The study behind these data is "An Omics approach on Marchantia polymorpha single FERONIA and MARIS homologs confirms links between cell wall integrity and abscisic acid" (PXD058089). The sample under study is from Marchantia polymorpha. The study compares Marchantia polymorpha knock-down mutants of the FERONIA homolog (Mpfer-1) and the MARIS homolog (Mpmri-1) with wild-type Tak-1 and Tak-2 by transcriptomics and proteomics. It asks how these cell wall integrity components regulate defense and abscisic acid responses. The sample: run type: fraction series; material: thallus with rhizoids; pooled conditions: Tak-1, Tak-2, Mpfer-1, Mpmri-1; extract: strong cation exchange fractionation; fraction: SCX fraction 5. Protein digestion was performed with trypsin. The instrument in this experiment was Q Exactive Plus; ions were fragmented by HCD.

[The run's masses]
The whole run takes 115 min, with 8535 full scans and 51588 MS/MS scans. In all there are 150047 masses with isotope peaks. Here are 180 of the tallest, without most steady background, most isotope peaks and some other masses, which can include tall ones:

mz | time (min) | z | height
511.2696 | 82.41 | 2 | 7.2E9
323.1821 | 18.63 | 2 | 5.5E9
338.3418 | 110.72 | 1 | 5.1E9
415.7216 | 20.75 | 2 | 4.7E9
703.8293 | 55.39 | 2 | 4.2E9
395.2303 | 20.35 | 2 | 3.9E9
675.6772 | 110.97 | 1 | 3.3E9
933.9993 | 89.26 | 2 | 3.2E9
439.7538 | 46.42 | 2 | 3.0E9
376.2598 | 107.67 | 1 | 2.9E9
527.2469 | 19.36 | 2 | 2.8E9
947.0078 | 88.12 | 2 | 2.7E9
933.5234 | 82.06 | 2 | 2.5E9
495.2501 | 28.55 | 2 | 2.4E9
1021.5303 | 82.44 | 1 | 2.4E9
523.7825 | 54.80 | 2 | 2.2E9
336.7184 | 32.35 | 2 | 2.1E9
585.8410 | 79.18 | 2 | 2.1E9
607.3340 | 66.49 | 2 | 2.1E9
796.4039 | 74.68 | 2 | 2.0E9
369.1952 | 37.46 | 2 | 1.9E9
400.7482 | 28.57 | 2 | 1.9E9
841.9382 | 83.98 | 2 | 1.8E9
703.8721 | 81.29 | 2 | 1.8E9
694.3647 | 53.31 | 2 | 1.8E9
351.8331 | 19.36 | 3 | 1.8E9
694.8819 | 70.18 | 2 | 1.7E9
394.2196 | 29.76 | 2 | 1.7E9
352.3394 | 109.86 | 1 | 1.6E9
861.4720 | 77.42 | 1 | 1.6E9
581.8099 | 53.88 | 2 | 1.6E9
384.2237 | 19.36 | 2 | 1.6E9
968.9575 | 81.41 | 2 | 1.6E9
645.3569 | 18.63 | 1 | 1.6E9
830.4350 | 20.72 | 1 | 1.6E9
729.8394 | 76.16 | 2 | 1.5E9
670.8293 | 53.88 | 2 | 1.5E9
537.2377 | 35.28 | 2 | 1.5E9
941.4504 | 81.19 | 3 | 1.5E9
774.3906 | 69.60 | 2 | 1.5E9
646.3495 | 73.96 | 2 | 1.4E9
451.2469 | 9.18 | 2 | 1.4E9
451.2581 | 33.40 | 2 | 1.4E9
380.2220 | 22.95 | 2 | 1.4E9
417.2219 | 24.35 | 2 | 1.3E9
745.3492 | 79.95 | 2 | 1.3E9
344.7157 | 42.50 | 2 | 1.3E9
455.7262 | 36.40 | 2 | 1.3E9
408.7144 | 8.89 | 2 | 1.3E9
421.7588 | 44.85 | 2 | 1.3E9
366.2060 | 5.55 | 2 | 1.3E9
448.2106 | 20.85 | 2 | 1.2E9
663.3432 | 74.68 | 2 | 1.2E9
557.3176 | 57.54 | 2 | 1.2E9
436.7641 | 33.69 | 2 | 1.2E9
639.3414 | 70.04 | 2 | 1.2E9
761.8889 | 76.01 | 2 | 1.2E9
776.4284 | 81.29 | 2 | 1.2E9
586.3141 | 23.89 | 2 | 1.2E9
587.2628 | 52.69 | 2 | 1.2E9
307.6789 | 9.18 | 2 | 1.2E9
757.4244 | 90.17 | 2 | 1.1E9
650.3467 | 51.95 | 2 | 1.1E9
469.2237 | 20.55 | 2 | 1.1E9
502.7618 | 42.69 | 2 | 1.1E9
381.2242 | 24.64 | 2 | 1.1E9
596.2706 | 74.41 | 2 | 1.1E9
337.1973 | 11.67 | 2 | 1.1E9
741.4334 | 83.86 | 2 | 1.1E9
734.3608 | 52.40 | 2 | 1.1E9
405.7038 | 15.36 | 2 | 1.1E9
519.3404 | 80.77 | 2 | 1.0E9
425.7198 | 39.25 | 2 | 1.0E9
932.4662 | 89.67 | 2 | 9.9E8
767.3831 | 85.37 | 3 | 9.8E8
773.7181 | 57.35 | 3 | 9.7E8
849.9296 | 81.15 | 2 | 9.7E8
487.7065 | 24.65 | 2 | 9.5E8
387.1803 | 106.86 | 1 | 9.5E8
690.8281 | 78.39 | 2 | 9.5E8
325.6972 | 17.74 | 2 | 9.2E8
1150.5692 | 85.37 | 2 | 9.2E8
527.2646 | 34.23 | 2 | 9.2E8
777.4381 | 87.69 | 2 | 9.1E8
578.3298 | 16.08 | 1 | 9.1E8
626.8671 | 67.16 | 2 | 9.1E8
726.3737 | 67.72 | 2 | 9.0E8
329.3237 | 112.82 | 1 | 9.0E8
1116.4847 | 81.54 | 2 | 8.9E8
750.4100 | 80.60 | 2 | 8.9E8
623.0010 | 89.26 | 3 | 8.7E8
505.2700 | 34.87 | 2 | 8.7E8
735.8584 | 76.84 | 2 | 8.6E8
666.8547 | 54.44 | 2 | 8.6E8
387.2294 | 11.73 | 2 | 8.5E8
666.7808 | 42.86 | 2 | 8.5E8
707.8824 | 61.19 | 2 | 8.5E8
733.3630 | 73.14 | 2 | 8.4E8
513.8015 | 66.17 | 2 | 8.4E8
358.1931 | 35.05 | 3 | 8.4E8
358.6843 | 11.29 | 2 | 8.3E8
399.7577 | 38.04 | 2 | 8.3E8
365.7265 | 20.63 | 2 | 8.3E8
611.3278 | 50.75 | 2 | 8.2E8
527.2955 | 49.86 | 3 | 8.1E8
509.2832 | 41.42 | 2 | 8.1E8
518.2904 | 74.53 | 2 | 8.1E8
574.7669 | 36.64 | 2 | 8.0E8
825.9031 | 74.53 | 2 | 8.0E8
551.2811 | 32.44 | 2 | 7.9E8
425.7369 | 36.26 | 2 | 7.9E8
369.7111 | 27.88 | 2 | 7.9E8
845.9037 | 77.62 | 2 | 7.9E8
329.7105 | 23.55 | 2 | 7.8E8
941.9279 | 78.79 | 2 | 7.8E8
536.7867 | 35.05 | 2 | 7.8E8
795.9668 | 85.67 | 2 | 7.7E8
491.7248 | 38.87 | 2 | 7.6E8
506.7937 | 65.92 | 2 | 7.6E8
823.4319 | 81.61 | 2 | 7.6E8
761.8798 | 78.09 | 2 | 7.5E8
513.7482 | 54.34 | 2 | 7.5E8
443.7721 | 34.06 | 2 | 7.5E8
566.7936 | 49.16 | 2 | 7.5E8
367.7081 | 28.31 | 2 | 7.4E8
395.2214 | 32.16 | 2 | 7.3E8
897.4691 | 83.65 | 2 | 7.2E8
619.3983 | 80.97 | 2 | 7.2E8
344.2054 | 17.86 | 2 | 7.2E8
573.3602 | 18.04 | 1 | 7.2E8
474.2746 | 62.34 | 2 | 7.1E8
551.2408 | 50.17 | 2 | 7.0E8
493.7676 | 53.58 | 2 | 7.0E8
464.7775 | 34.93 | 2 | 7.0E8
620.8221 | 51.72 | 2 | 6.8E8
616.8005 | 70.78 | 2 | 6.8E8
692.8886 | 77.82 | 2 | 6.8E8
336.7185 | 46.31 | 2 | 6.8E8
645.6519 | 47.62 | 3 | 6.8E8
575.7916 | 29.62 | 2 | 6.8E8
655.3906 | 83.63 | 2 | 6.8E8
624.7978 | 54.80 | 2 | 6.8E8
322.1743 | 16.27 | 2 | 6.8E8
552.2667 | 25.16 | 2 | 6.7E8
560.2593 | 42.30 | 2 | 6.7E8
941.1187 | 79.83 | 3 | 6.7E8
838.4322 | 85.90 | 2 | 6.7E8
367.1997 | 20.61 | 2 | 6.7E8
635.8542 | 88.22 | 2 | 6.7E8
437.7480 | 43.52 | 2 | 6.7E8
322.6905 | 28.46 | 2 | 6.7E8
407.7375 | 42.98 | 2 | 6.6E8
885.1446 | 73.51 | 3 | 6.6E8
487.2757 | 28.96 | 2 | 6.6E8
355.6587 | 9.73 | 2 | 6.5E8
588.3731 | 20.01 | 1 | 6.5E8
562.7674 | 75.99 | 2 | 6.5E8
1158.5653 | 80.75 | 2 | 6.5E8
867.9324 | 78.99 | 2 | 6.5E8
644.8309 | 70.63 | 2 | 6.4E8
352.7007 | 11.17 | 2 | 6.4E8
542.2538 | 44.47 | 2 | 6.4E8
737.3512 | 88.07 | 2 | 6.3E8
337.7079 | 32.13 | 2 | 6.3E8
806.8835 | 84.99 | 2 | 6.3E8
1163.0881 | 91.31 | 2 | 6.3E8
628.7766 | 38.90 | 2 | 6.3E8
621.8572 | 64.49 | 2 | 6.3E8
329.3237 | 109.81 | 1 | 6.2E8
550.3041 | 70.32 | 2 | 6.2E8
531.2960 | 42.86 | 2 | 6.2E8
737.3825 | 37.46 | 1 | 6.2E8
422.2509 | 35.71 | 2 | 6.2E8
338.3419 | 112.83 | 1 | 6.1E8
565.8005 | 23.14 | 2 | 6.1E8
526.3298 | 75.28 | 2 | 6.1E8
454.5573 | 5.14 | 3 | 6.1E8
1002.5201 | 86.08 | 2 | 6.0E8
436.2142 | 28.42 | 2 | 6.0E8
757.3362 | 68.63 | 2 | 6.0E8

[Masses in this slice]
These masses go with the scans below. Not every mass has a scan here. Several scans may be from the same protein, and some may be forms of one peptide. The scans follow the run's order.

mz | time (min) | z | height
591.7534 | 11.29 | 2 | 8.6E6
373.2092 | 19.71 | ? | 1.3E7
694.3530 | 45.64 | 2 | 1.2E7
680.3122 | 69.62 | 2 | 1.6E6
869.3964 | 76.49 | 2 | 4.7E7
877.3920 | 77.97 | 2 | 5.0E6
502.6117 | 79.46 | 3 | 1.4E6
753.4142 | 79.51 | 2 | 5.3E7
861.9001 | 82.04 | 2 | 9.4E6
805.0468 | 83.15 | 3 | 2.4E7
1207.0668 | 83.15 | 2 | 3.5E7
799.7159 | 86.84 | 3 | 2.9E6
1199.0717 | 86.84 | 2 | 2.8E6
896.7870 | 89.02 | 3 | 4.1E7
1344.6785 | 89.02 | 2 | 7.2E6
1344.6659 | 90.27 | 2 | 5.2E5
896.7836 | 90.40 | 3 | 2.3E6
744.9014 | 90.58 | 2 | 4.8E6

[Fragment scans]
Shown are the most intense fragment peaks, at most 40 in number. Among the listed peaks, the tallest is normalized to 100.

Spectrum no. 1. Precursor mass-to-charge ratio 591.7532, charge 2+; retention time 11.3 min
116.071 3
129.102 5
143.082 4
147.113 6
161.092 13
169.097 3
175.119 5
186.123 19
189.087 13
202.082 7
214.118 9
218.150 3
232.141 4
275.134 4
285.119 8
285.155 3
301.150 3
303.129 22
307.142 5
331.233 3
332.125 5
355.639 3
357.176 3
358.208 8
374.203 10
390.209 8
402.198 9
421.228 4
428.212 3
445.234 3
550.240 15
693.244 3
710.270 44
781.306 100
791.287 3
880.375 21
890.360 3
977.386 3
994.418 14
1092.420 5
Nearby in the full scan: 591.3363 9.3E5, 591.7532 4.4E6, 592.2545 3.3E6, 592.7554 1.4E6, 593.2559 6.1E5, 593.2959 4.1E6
Explained peaks: y1 = 175.119; y2 = 232.141; y4 = 390.209; y5 = 550.240; y6 = 710.270; y6++ = 355.639; y7 = 781.306; y8 = 880.375; y9 = 994.418; b2 = 189.087; b3 = 303.129; b4 = 402.198; y6-NH3 = 693.244; y9-NH3 = 977.386; b3-H2O = 285.119; a2 = 161.092; a3 = 275.134; a4 = 374.203; internal NV-CO = 186.123; internal SN = 202.082; internal NV = 214.118; internal NVA = 285.155; internal SNV = 301.150
Best candidate: TSNVAC[Carbamidomethyl]C[Carbamidomethyl]GTGR
Confidence: 99%
Other contenders: none in contention

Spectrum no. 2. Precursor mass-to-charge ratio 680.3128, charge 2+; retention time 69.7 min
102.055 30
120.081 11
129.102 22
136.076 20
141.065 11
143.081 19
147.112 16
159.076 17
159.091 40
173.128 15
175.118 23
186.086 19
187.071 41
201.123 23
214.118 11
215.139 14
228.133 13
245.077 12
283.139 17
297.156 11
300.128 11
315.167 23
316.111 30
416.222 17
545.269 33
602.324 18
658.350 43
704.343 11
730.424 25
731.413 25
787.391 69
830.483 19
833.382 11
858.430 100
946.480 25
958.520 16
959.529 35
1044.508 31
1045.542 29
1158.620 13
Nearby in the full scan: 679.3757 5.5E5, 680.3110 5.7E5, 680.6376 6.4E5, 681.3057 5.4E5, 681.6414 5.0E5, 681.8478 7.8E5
Explained peaks: y1 = 175.118; y4 = 416.222; y5 = 545.269; y6 = 658.350; y7 = 787.391; y8 = 858.430; y9 = 1044.508; b2 = 187.071; b3 = 316.111; a2 = 159.076; internal DE = 245.077; Imm-E = 102.055; Imm-W = 159.091
Best candidate: ADEWAELESGPR
Confidence: 99%
Other contenders: none in contention

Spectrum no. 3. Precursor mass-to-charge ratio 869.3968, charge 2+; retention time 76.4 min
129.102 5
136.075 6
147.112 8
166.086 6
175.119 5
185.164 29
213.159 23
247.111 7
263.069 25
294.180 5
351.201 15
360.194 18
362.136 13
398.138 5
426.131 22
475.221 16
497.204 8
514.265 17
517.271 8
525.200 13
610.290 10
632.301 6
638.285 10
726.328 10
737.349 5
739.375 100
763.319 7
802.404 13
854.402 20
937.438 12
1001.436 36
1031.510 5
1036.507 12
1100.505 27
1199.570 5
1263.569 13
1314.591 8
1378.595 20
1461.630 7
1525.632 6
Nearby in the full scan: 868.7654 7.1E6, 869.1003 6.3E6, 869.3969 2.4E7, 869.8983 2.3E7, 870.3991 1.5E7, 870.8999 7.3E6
Explained peaks: y1 = 147.112; y2 = 294.180; y3 = 351.201; y4 = 514.265; y7 = 739.375; y8 = 854.402; y9 = 1001.436; y10 = 1100.505; y11 = 1263.569; y12 = 1378.595; y13 = 1525.632; y13++ = 763.319; b2 = 213.159; b3 = 360.194; b4 = 475.221; b5 = 638.285; b6 = 737.349; y1-H2O = 129.102; y9-CH4SO = 937.438; y10-CH4SO = 1036.507; y11-CH4SO = 1199.570; y12-CH4SO = 1314.591; y13-CH4SO = 1461.630; a2 = 185.164; a5 = 610.290; internal VM[Oxidation] = 247.111; internal M[Oxidation]D = 263.069; internal VM[Oxidation]D = 362.136; internal M[Oxidation]DY = 426.131; internal VM[Oxidation]DY = 525.200; Imm-Y = 136.075
Best candidate: IVM[Oxidation]DYVM[Oxidation]DPGAYGFK
Confidence: 99%
Other contenders: none in contention

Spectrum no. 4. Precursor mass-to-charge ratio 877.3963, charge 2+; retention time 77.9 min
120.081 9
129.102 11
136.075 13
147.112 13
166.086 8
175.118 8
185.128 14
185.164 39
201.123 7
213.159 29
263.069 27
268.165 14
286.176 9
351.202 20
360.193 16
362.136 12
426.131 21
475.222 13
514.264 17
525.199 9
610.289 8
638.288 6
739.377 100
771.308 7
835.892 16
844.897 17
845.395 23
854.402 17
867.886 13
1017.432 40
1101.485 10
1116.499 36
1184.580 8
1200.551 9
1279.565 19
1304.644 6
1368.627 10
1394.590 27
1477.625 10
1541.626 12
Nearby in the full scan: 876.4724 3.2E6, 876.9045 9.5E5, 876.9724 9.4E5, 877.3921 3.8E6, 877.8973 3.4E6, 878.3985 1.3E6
Against scan 3, this peptide measures about 16.00 Da heavier. Recurring here: that scan's b3, b4, b5, y1, y3, y4, y7 and y8. Shifted by that mass: that scan's y9 to 1017.432, y10 to 1116.499, y11 to 1279.565, y12 to 1394.590, y13 to 1541.626.
Explained peaks: y1 = 147.112; y3 = 351.202; y4 = 514.264; y7 = 739.377; y8 = 854.402; y9 = 1017.432; y10 = 1116.499; y11 = 1279.565; y12 = 1394.590; y13 = 1541.626; b2 = 213.159; b3 = 360.193; b4 = 475.222; b5 = 638.288; y1-H2O = 129.102; y13-CH4SO = 1477.625; a2 = 185.164; a5 = 610.289; precursor-CH4SO++ = 845.395; internal M[Oxidation]D = 263.069; internal VM[Oxidation]D = 362.136; internal M[Oxidation]DY = 426.131; internal VM[Oxidation]DY = 525.199; Imm-F = 120.081; Imm-Y = 136.075
Best candidate: IVM[Oxidation]DYVM[Dioxidation]DPGAYGFK
Confidence: 90%
Other contenders: none in contention

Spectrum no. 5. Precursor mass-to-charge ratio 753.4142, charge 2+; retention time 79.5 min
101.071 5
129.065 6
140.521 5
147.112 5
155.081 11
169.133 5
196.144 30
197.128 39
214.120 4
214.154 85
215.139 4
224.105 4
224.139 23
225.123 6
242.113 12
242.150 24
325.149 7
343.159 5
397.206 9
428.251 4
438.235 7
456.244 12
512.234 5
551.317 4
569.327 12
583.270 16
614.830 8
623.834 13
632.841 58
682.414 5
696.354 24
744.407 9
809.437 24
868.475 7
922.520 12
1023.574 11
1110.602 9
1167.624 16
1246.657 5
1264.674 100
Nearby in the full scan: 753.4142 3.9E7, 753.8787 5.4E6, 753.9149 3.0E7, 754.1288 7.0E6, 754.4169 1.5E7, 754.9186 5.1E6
Explained peaks: y1 = 147.112; y3 = 397.206; y4 = 512.234; y5 = 583.270; y6 = 696.354; y7 = 809.437; y8 = 922.520; y9 = 1023.574; y10 = 1110.602; y11 = 1167.624; y12 = 1264.674; y12++ = 632.841; b2 = 242.150; y12-H2O = 1246.657; y12-H2O++ = 623.834; b2-H2O = 224.139; b2-NH3 = 225.123; a1 = 101.071; a2 = 214.154; precursor-H2O++ = 744.407; internal PG = 155.081; internal TL-H2O = 197.128; internal TL = 215.139; internal PGS = 242.113; internal PGST = 343.159; internal PGSTL = 456.244; internal PGSTLI = 569.327
Best candidate: QLPGSTLIIADSYK
Confidence: 99%
Other contenders: none in contention

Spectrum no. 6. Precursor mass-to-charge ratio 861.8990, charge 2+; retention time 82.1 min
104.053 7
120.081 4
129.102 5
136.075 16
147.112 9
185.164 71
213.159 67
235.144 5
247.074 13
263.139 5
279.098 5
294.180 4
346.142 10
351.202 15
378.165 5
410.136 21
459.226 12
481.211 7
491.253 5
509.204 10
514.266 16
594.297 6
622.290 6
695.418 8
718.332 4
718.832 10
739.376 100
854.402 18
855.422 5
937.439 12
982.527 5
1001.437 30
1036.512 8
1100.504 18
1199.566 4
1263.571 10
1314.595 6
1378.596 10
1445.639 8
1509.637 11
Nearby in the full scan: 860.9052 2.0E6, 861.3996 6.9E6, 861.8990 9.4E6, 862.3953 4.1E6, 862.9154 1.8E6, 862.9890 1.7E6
Explained peaks: y1 = 147.112; y2 = 294.180; y3 = 351.202; y4 = 514.266; y7 = 739.376; y8 = 854.402; y9 = 1001.437; y10 = 1100.504; y11 = 1263.571; y12 = 1378.596; y13 = 1509.637; b2 = 213.159; b4 = 459.226; b5 = 622.290; y1-H2O = 129.102; y9-CH4SO = 937.439; y10-CH4SO = 1036.512; y11-CH4SO = 1199.566; y12-CH4SO = 1314.595; y13-CH4SO = 1445.639; a2 = 185.164; a5 = 594.297; internal YV-CO = 235.144; internal MD = 247.074; internal YV = 263.139; internal DY = 279.098; internal VMD = 346.142; internal DYV = 378.165; internal MDY = 410.136; internal VMDY = 509.204; Imm-M = 104.053; Imm-F = 120.081; Imm-Y = 136.075
Best candidate: IVMDYVM[Oxidation]DPGAYGFK isolated at M+1
Confidence: 99%
Other contenders: none in contention

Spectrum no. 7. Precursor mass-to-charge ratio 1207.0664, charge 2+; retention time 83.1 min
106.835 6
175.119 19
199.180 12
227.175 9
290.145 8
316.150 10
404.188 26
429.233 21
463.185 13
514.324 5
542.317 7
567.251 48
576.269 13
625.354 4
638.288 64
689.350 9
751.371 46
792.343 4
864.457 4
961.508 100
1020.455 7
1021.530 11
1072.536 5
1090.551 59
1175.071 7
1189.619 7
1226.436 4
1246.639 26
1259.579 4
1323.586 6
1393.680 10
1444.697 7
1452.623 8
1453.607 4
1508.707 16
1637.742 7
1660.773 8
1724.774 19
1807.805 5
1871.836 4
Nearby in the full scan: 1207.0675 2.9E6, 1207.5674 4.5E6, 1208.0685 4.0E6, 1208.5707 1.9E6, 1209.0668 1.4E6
Explained peaks: y1 = 175.119; y2 = 290.145; y3 = 404.188; y4 = 567.251; y5 = 638.288; y6 = 751.371; y7 = 864.457; y8 = 961.508; y9 = 1090.551; y10 = 1189.619; y11 = 1246.639; y12 = 1393.680; y13 = 1508.707; y14 = 1637.742; y15 = 1724.774; b2 = 227.175; b4 = 429.233; b5 = 542.317; b6 = 689.350; b9 = 1020.455; b12 = 1323.586; b13 = 1452.623; y9-H2O = 1072.536; y13-CH4SO = 1444.697; y15-CH4SO = 1660.773; y16-CH4SO = 1807.805; b6-CH4SO = 625.354; b12-CH4SO = 1259.579; a2 = 199.180; a5 = 514.324; precursor-CH4SO++ = 1175.071; internal ISD = 316.150; internal SDLM[Oxidation] = 463.185
Best candidate: IISDLM[Oxidation]SEDM[Oxidation]GVEPILAYNDR
Confidence: 99%
Other contenders: none in contention

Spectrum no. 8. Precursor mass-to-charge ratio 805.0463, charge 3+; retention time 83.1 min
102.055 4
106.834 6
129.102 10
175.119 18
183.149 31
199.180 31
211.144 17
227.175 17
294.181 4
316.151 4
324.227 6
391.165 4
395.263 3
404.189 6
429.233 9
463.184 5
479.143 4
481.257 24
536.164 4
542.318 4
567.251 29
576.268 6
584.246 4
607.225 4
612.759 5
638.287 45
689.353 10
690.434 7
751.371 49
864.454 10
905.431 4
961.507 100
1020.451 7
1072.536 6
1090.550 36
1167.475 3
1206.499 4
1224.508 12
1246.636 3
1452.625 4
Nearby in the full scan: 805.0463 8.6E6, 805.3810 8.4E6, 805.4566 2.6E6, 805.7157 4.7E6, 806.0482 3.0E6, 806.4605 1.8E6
The same neutral mass as scan 7, at another charge and at about the same time. The peaks in common include scan 7's y3, y4, y5, y6, y7, y8, y9 and y11.
Explained peaks: y1 = 175.119; y3 = 404.189; y4 = 567.251; y5 = 638.287; y6 = 751.371; y7 = 864.454; y8 = 961.507; y8++ = 481.257; y9 = 1090.550; y11 = 1246.636; b2 = 227.175; b4 = 429.233; b5 = 542.318; b6 = 689.353; b8 = 905.431; b9 = 1020.451; b11 = 1224.508; b13 = 1452.625; y9-H2O = 1072.536; b11-H2O = 1206.499; a2 = 199.180; internal PI-CO = 183.149; internal PI = 211.144; internal ISD = 316.151; internal PIL = 324.227; internal PILA = 395.263; internal SDLM[Oxidation] = 463.184; internal M[Oxidation]SED = 479.143; Imm-E = 102.055
Best candidate: IISDLM[Oxidation]SEDM[Oxidation]GVEPILAYNDR
Confidence: 99%
Other contenders: none in contention

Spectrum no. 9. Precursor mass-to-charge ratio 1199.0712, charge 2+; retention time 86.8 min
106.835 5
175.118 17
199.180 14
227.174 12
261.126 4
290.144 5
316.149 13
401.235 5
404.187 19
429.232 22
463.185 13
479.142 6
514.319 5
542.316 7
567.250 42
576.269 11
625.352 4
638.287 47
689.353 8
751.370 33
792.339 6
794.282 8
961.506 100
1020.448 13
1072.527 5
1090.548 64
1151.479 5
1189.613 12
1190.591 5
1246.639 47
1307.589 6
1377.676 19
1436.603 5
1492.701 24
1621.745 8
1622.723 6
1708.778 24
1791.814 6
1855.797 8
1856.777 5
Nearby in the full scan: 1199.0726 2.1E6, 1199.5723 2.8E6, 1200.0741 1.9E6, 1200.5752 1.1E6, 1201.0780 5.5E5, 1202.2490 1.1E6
Relative to scan 8, the neutral mass is about 15.99 Da lighter. Recurring here: that scan's y1, y3, y4, y5, y6, y8, y9 and y11.
Explained peaks: y1 = 175.118; y2 = 290.144; y3 = 404.187; y4 = 567.250; y5 = 638.287; y6 = 751.370; y8 = 961.506; y9 = 1090.548; y10 = 1189.613; y11 = 1246.639; y12 = 1377.676; y13 = 1492.701; y14 = 1621.745; y15 = 1708.778; y16 = 1855.797; b2 = 227.174; b4 = 429.232; b5 = 542.316; b6 = 689.353; b9 = 1020.448; b12 = 1307.589; y9-H2O = 1072.527; y16-CH4SO = 1791.814; b6-CH4SO = 625.352; a2 = 199.180; a4 = 401.235; a5 = 514.319; internal LM[Oxidation] = 261.126; internal ISD = 316.149; internal SDLM[Oxidation] = 463.185; internal M[Oxidation]SED = 479.142
Best candidate: IISDLM[Oxidation]SEDMGVEPILAYNDR
Confidence: 99%
Other contenders: none in contention

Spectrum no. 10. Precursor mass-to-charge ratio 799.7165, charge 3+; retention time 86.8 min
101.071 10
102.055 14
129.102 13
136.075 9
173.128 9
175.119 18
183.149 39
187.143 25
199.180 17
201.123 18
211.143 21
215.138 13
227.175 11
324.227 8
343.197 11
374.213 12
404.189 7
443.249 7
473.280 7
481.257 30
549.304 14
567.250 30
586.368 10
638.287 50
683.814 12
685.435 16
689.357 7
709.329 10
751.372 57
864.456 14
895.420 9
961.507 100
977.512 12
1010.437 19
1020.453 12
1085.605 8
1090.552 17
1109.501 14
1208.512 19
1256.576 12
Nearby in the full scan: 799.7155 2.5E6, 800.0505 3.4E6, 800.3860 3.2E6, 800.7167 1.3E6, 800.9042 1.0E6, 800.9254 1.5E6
The same neutral mass as scan 9, in a different charge state and at about the same time. Recurring here: scan 9's b9, y1, y3, y4, y5, y6, y8 and y9.
Explained peaks: y1 = 175.119; y3 = 404.189; y4 = 567.250; y5 = 638.287; y6 = 751.372; y7 = 864.456; y8 = 961.507; y8++ = 481.257; y9 = 1090.552; b2 = 227.175; b6 = 689.357; b9 = 1020.453; b11 = 1208.512; a2 = 199.180; internal PI-CO = 183.149; internal PI = 211.143; internal PIL = 324.227; Imm-E = 102.055; Imm-Y = 136.075
Best candidate: IISDLM[Oxidation]SEDMGVEPILAYNDR
Confidence: 98%
Other contenders: none in contention
Looks chimeric with: VTIEPAAGGEATTLDANVVLVAAGR, charge 3, m/z 799.10; its peaks: b2 = 201.123; y4 = 374.213; b4 = 443.249; y5 = 473.280; y6 = 586.368; y7 = 685.435

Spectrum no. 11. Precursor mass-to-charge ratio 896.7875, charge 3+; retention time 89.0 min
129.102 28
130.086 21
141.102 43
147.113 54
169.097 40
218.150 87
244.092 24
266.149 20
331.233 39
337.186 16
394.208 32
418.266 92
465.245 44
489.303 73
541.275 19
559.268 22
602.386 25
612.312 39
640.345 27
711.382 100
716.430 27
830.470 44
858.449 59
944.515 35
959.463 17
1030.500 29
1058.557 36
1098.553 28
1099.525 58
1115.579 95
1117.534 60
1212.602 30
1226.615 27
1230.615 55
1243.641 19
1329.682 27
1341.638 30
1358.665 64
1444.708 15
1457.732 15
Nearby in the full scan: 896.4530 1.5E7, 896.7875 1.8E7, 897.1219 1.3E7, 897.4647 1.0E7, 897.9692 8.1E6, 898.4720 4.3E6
Explained peaks: y1 = 147.113; y2 = 218.150; y3 = 331.233; y4 = 418.266; y5 = 489.303; y6 = 602.386; y7 = 716.430; y8 = 830.470; y9 = 944.515; y10 = 1058.557; y11 = 1115.579; y12 = 1243.641; y13 = 1358.665; y14 = 1457.732; b2 = 169.097; b3 = 266.149; b4 = 337.186; b5 = 465.245; b6 = 612.312; b7 = 711.382; b8 = 858.449; b10 = 1030.500; b11 = 1117.534; b12 = 1230.615; b13 = 1329.682; b14 = 1444.708; y1-H2O = 129.102; y1-NH3 = 130.086; y11-NH3 = 1098.553; y12-NH3 = 1226.615; y13-NH3 = 1341.638; b11-H2O = 1099.525; b12-H2O = 1212.602; a2 = 141.102; internal DQ = 244.092; internal PPAQ = 394.208; internal PPAQF = 541.275; internal PPAQFV = 640.345
Best candidate: APPAQFVFGDSLVDQGNNNNLASLAK isolated at M+1
Confidence: 95%
Other contenders: none in contention

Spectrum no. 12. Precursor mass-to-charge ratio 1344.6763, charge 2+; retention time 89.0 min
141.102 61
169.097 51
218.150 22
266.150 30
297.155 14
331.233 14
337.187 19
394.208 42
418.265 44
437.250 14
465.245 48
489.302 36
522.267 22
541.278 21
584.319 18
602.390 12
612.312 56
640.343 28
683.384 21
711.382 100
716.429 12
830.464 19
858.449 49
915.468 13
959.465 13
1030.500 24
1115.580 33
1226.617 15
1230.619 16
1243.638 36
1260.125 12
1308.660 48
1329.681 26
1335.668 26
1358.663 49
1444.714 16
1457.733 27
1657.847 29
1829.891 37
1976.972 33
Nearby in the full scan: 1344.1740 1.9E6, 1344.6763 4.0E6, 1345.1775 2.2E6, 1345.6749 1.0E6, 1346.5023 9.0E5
Explained peaks: y2 = 218.150; y3 = 331.233; y4 = 418.265; y5 = 489.302; y6 = 602.390; y7 = 716.429; y11 = 1115.580; y12 = 1243.638; y13 = 1358.663; y14 = 1457.733; y16 = 1657.847; y18 = 1829.891; y19 = 1976.972; y24++ = 1260.125; y25++ = 1308.660; b2 = 169.097; b3 = 266.150; b4 = 337.187; b5 = 465.245; b6 = 612.312; b7 = 711.382; b8 = 858.449; b9 = 915.468; b10 = 1030.500; b12 = 1230.619; b13 = 1329.681; b14 = 1444.714; y12-NH3 = 1226.617; a2 = 141.102; a5 = 437.250; a6 = 584.319; a7 = 683.384; precursor-NH3++ = 1335.668; internal PAQ = 297.155; internal PPAQ = 394.208; internal QFVF = 522.267; internal PPAQF = 541.278; internal PPAQFV = 640.343
Best candidate: APPAQFVFGDSLVDQGNNNNLASLAK isolated at M+1
Confidence: 99%
Other contenders: none in contention

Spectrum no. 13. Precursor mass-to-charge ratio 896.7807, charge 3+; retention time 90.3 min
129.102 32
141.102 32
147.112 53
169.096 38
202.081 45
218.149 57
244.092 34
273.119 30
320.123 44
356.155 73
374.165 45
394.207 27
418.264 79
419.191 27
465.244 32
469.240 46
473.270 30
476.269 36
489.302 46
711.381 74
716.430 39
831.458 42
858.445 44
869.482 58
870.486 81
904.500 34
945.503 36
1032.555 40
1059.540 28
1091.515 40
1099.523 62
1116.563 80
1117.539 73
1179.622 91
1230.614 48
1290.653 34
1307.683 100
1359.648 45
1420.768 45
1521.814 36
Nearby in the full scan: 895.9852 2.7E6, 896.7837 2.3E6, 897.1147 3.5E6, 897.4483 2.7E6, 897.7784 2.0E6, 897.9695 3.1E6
Explained peaks: y1 = 147.112; y2 = 218.149; y4 = 418.264; y5 = 489.302; y7 = 716.430; y8 = 831.458; y9 = 945.503; y10 = 1059.540; y11 = 1116.563; y13 = 1359.648; b2 = 169.096; b5 = 465.244; b7 = 711.381; b8 = 858.445; b11 = 1117.539; b12 = 1230.614; y1-H2O = 129.102; b11-H2O = 1099.523; a2 = 141.102; internal DQ = 244.092; internal FGD = 320.123; internal PPAQ = 394.207; internal VFGD = 419.191
Best candidate: APPAQFVFGDSLVDQGNNN[Deamidated]NLASLAK
Confidence: 90%
Other contenders: none in contention

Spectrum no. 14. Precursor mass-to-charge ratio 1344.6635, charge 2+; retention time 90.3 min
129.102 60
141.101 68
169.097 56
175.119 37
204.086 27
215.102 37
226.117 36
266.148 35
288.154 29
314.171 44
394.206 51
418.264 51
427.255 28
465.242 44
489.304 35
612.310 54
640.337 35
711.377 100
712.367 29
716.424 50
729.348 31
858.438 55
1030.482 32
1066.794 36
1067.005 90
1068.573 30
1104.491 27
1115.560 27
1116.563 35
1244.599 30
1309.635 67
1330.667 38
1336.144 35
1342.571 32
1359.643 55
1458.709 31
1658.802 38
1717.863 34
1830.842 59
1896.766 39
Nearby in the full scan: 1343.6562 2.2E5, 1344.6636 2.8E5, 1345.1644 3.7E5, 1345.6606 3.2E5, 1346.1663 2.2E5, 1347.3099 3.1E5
The same neutral mass as scan 13, in a different charge state and at about the same time. Shared peaks include that scan's b5, b7, b8, y4, y5, y7, y11 and y13.
Explained peaks: y4 = 418.264; y5 = 489.304; y7 = 716.424; y11 = 1116.563; y12 = 1244.599; y13 = 1359.643; y14 = 1458.709; y16 = 1658.802; b2 = 169.097; b3 = 266.148; b5 = 465.242; b6 = 612.310; b7 = 711.377; b8 = 858.438; b10 = 1030.482; y1-H2O = 129.102; a2 = 141.101; precursor-NH3++ = 1336.144; internal VD = 215.102; internal PPAQ = 394.206; internal PPAQFV = 640.337
Best candidate: APPAQFVFGDSLVDQGNNN[Deamidated]NLASLAK
Confidence: 65%
Other contenders: APPAQFVFGDSLVDQGN[Deamidated]NNNLASLAK, probability 15%; APPAQFVFGDSLVDQGNN[Deamidated]NNLASLAK, probability 10%

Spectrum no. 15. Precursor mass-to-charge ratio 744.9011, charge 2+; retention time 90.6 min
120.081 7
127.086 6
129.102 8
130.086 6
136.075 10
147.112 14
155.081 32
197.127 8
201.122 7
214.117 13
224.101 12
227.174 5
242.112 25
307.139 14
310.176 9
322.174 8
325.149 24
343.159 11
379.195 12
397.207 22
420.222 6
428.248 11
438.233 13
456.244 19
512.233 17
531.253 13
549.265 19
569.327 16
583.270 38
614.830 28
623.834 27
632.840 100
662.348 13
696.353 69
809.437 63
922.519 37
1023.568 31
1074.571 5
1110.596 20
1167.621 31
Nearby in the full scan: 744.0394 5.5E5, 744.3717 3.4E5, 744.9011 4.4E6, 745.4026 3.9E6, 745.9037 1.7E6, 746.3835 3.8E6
Against scan 5, this peptide measures about 17.03 Da lighter. The peaks in common include scan 5's y5, y6, y7, y8, y9, y10, y11 and y12++.
Explained peaks: y1 = 147.112; y2 = 310.176; y3 = 397.207; y4 = 512.233; y5 = 583.270; y6 = 696.353; y7 = 809.437; y8 = 922.519; y9 = 1023.568; y10 = 1110.596; y11 = 1167.621; y12++ = 632.840; b3 = 322.174; b4 = 379.195; y1-H2O = 129.102; y1-NH3 = 130.086; y12-H2O++ = 623.834; b6-H2O = 549.265; b7-H2O = 662.348; b11-H2O = 1074.571; a2 = 197.127; internal PG-CO = 127.086; internal PG = 155.081; internal PGS-H2O = 224.101; internal LI = 227.174; internal PGS = 242.112; internal PGST = 343.159; internal PGSTL = 456.244; internal PGSTLI = 569.327; Imm-Y = 136.075
Best candidate: [Gln->pyro-Glu]-QLPGSTLIIADSYK
Confidence: 99%
Other contenders: none in contention

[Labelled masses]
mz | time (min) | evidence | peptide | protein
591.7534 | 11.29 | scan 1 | TSNVAC[Carbamidomethyl]C[Carbamidomethyl]GTGR | Uncharacterized protein (A0A2R6WCU2)
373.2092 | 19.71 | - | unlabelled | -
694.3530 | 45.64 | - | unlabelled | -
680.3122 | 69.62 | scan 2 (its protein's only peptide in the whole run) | ADEWAELESGPR | Uncharacterized protein (A0A176VDG9) (rests on one peptide)
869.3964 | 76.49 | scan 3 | IVM[Oxidation]DYVM[Oxidation]DPGAYGFK | Uncharacterized protein (A0A2R6WCU2)
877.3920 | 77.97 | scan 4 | IVM[Oxidation]DYVM[Dioxidation]DPGAYGFK | Uncharacterized protein (A0A2R6WCU2)
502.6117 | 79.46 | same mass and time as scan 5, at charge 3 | QLPGSTLIIADSYK | Uncharacterized protein (A0A2R6WCU2)
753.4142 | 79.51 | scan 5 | QLPGSTLIIADSYK | Uncharacterized protein (A0A2R6WCU2)
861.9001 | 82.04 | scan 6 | IVMDYVM[Oxidation]DPGAYGFK isolated at M+1 | Uncharacterized protein (A0A2R6WCU2)
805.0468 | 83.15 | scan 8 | IISDLM[Oxidation]SEDM[Oxidation]GVEPILAYNDR | Uncharacterized protein (A0A2R6WCU2)
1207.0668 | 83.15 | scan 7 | IISDLM[Oxidation]SEDM[Oxidation]GVEPILAYNDR | Uncharacterized protein (A0A2R6WCU2)
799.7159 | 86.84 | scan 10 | IISDLM[Oxidation]SEDMGVEPILAYNDR | Uncharacterized protein (A0A2R6WCU2)
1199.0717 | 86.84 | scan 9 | IISDLM[Oxidation]SEDMGVEPILAYNDR | Uncharacterized protein (A0A2R6WCU2)
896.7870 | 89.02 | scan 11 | APPAQFVFGDSLVDQGNNNNLASLAK isolated at M+1 | Uncharacterized protein (A0A2R6WCU2)
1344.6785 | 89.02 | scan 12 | APPAQFVFGDSLVDQGNNNNLASLAK isolated at M+1 | Uncharacterized protein (A0A2R6WCU2)
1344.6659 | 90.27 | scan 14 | APPAQFVFGDSLVDQGNNN[Deamidated]NLASLAK (site uncertain) | Uncharacterized protein (A0A2R6WCU2)
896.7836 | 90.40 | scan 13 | APPAQFVFGDSLVDQGNNN[Deamidated]NLASLAK | Uncharacterized protein (A0A2R6WCU2)
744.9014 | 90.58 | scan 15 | [Gln->pyro-Glu]-QLPGSTLIIADSYK | Uncharacterized protein (A0A2R6WCU2)

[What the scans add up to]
- Scans 1, 3, 4, 5, 6, 7, 8, 9, 10, 11, 12, 13, 14 and 15: 5 peptides of Uncharacterized protein (MARPO_0108s0018, A0A2R6WCU2). These scans cover residues 50-75, 101-121 and 289-328 of its 387 residues.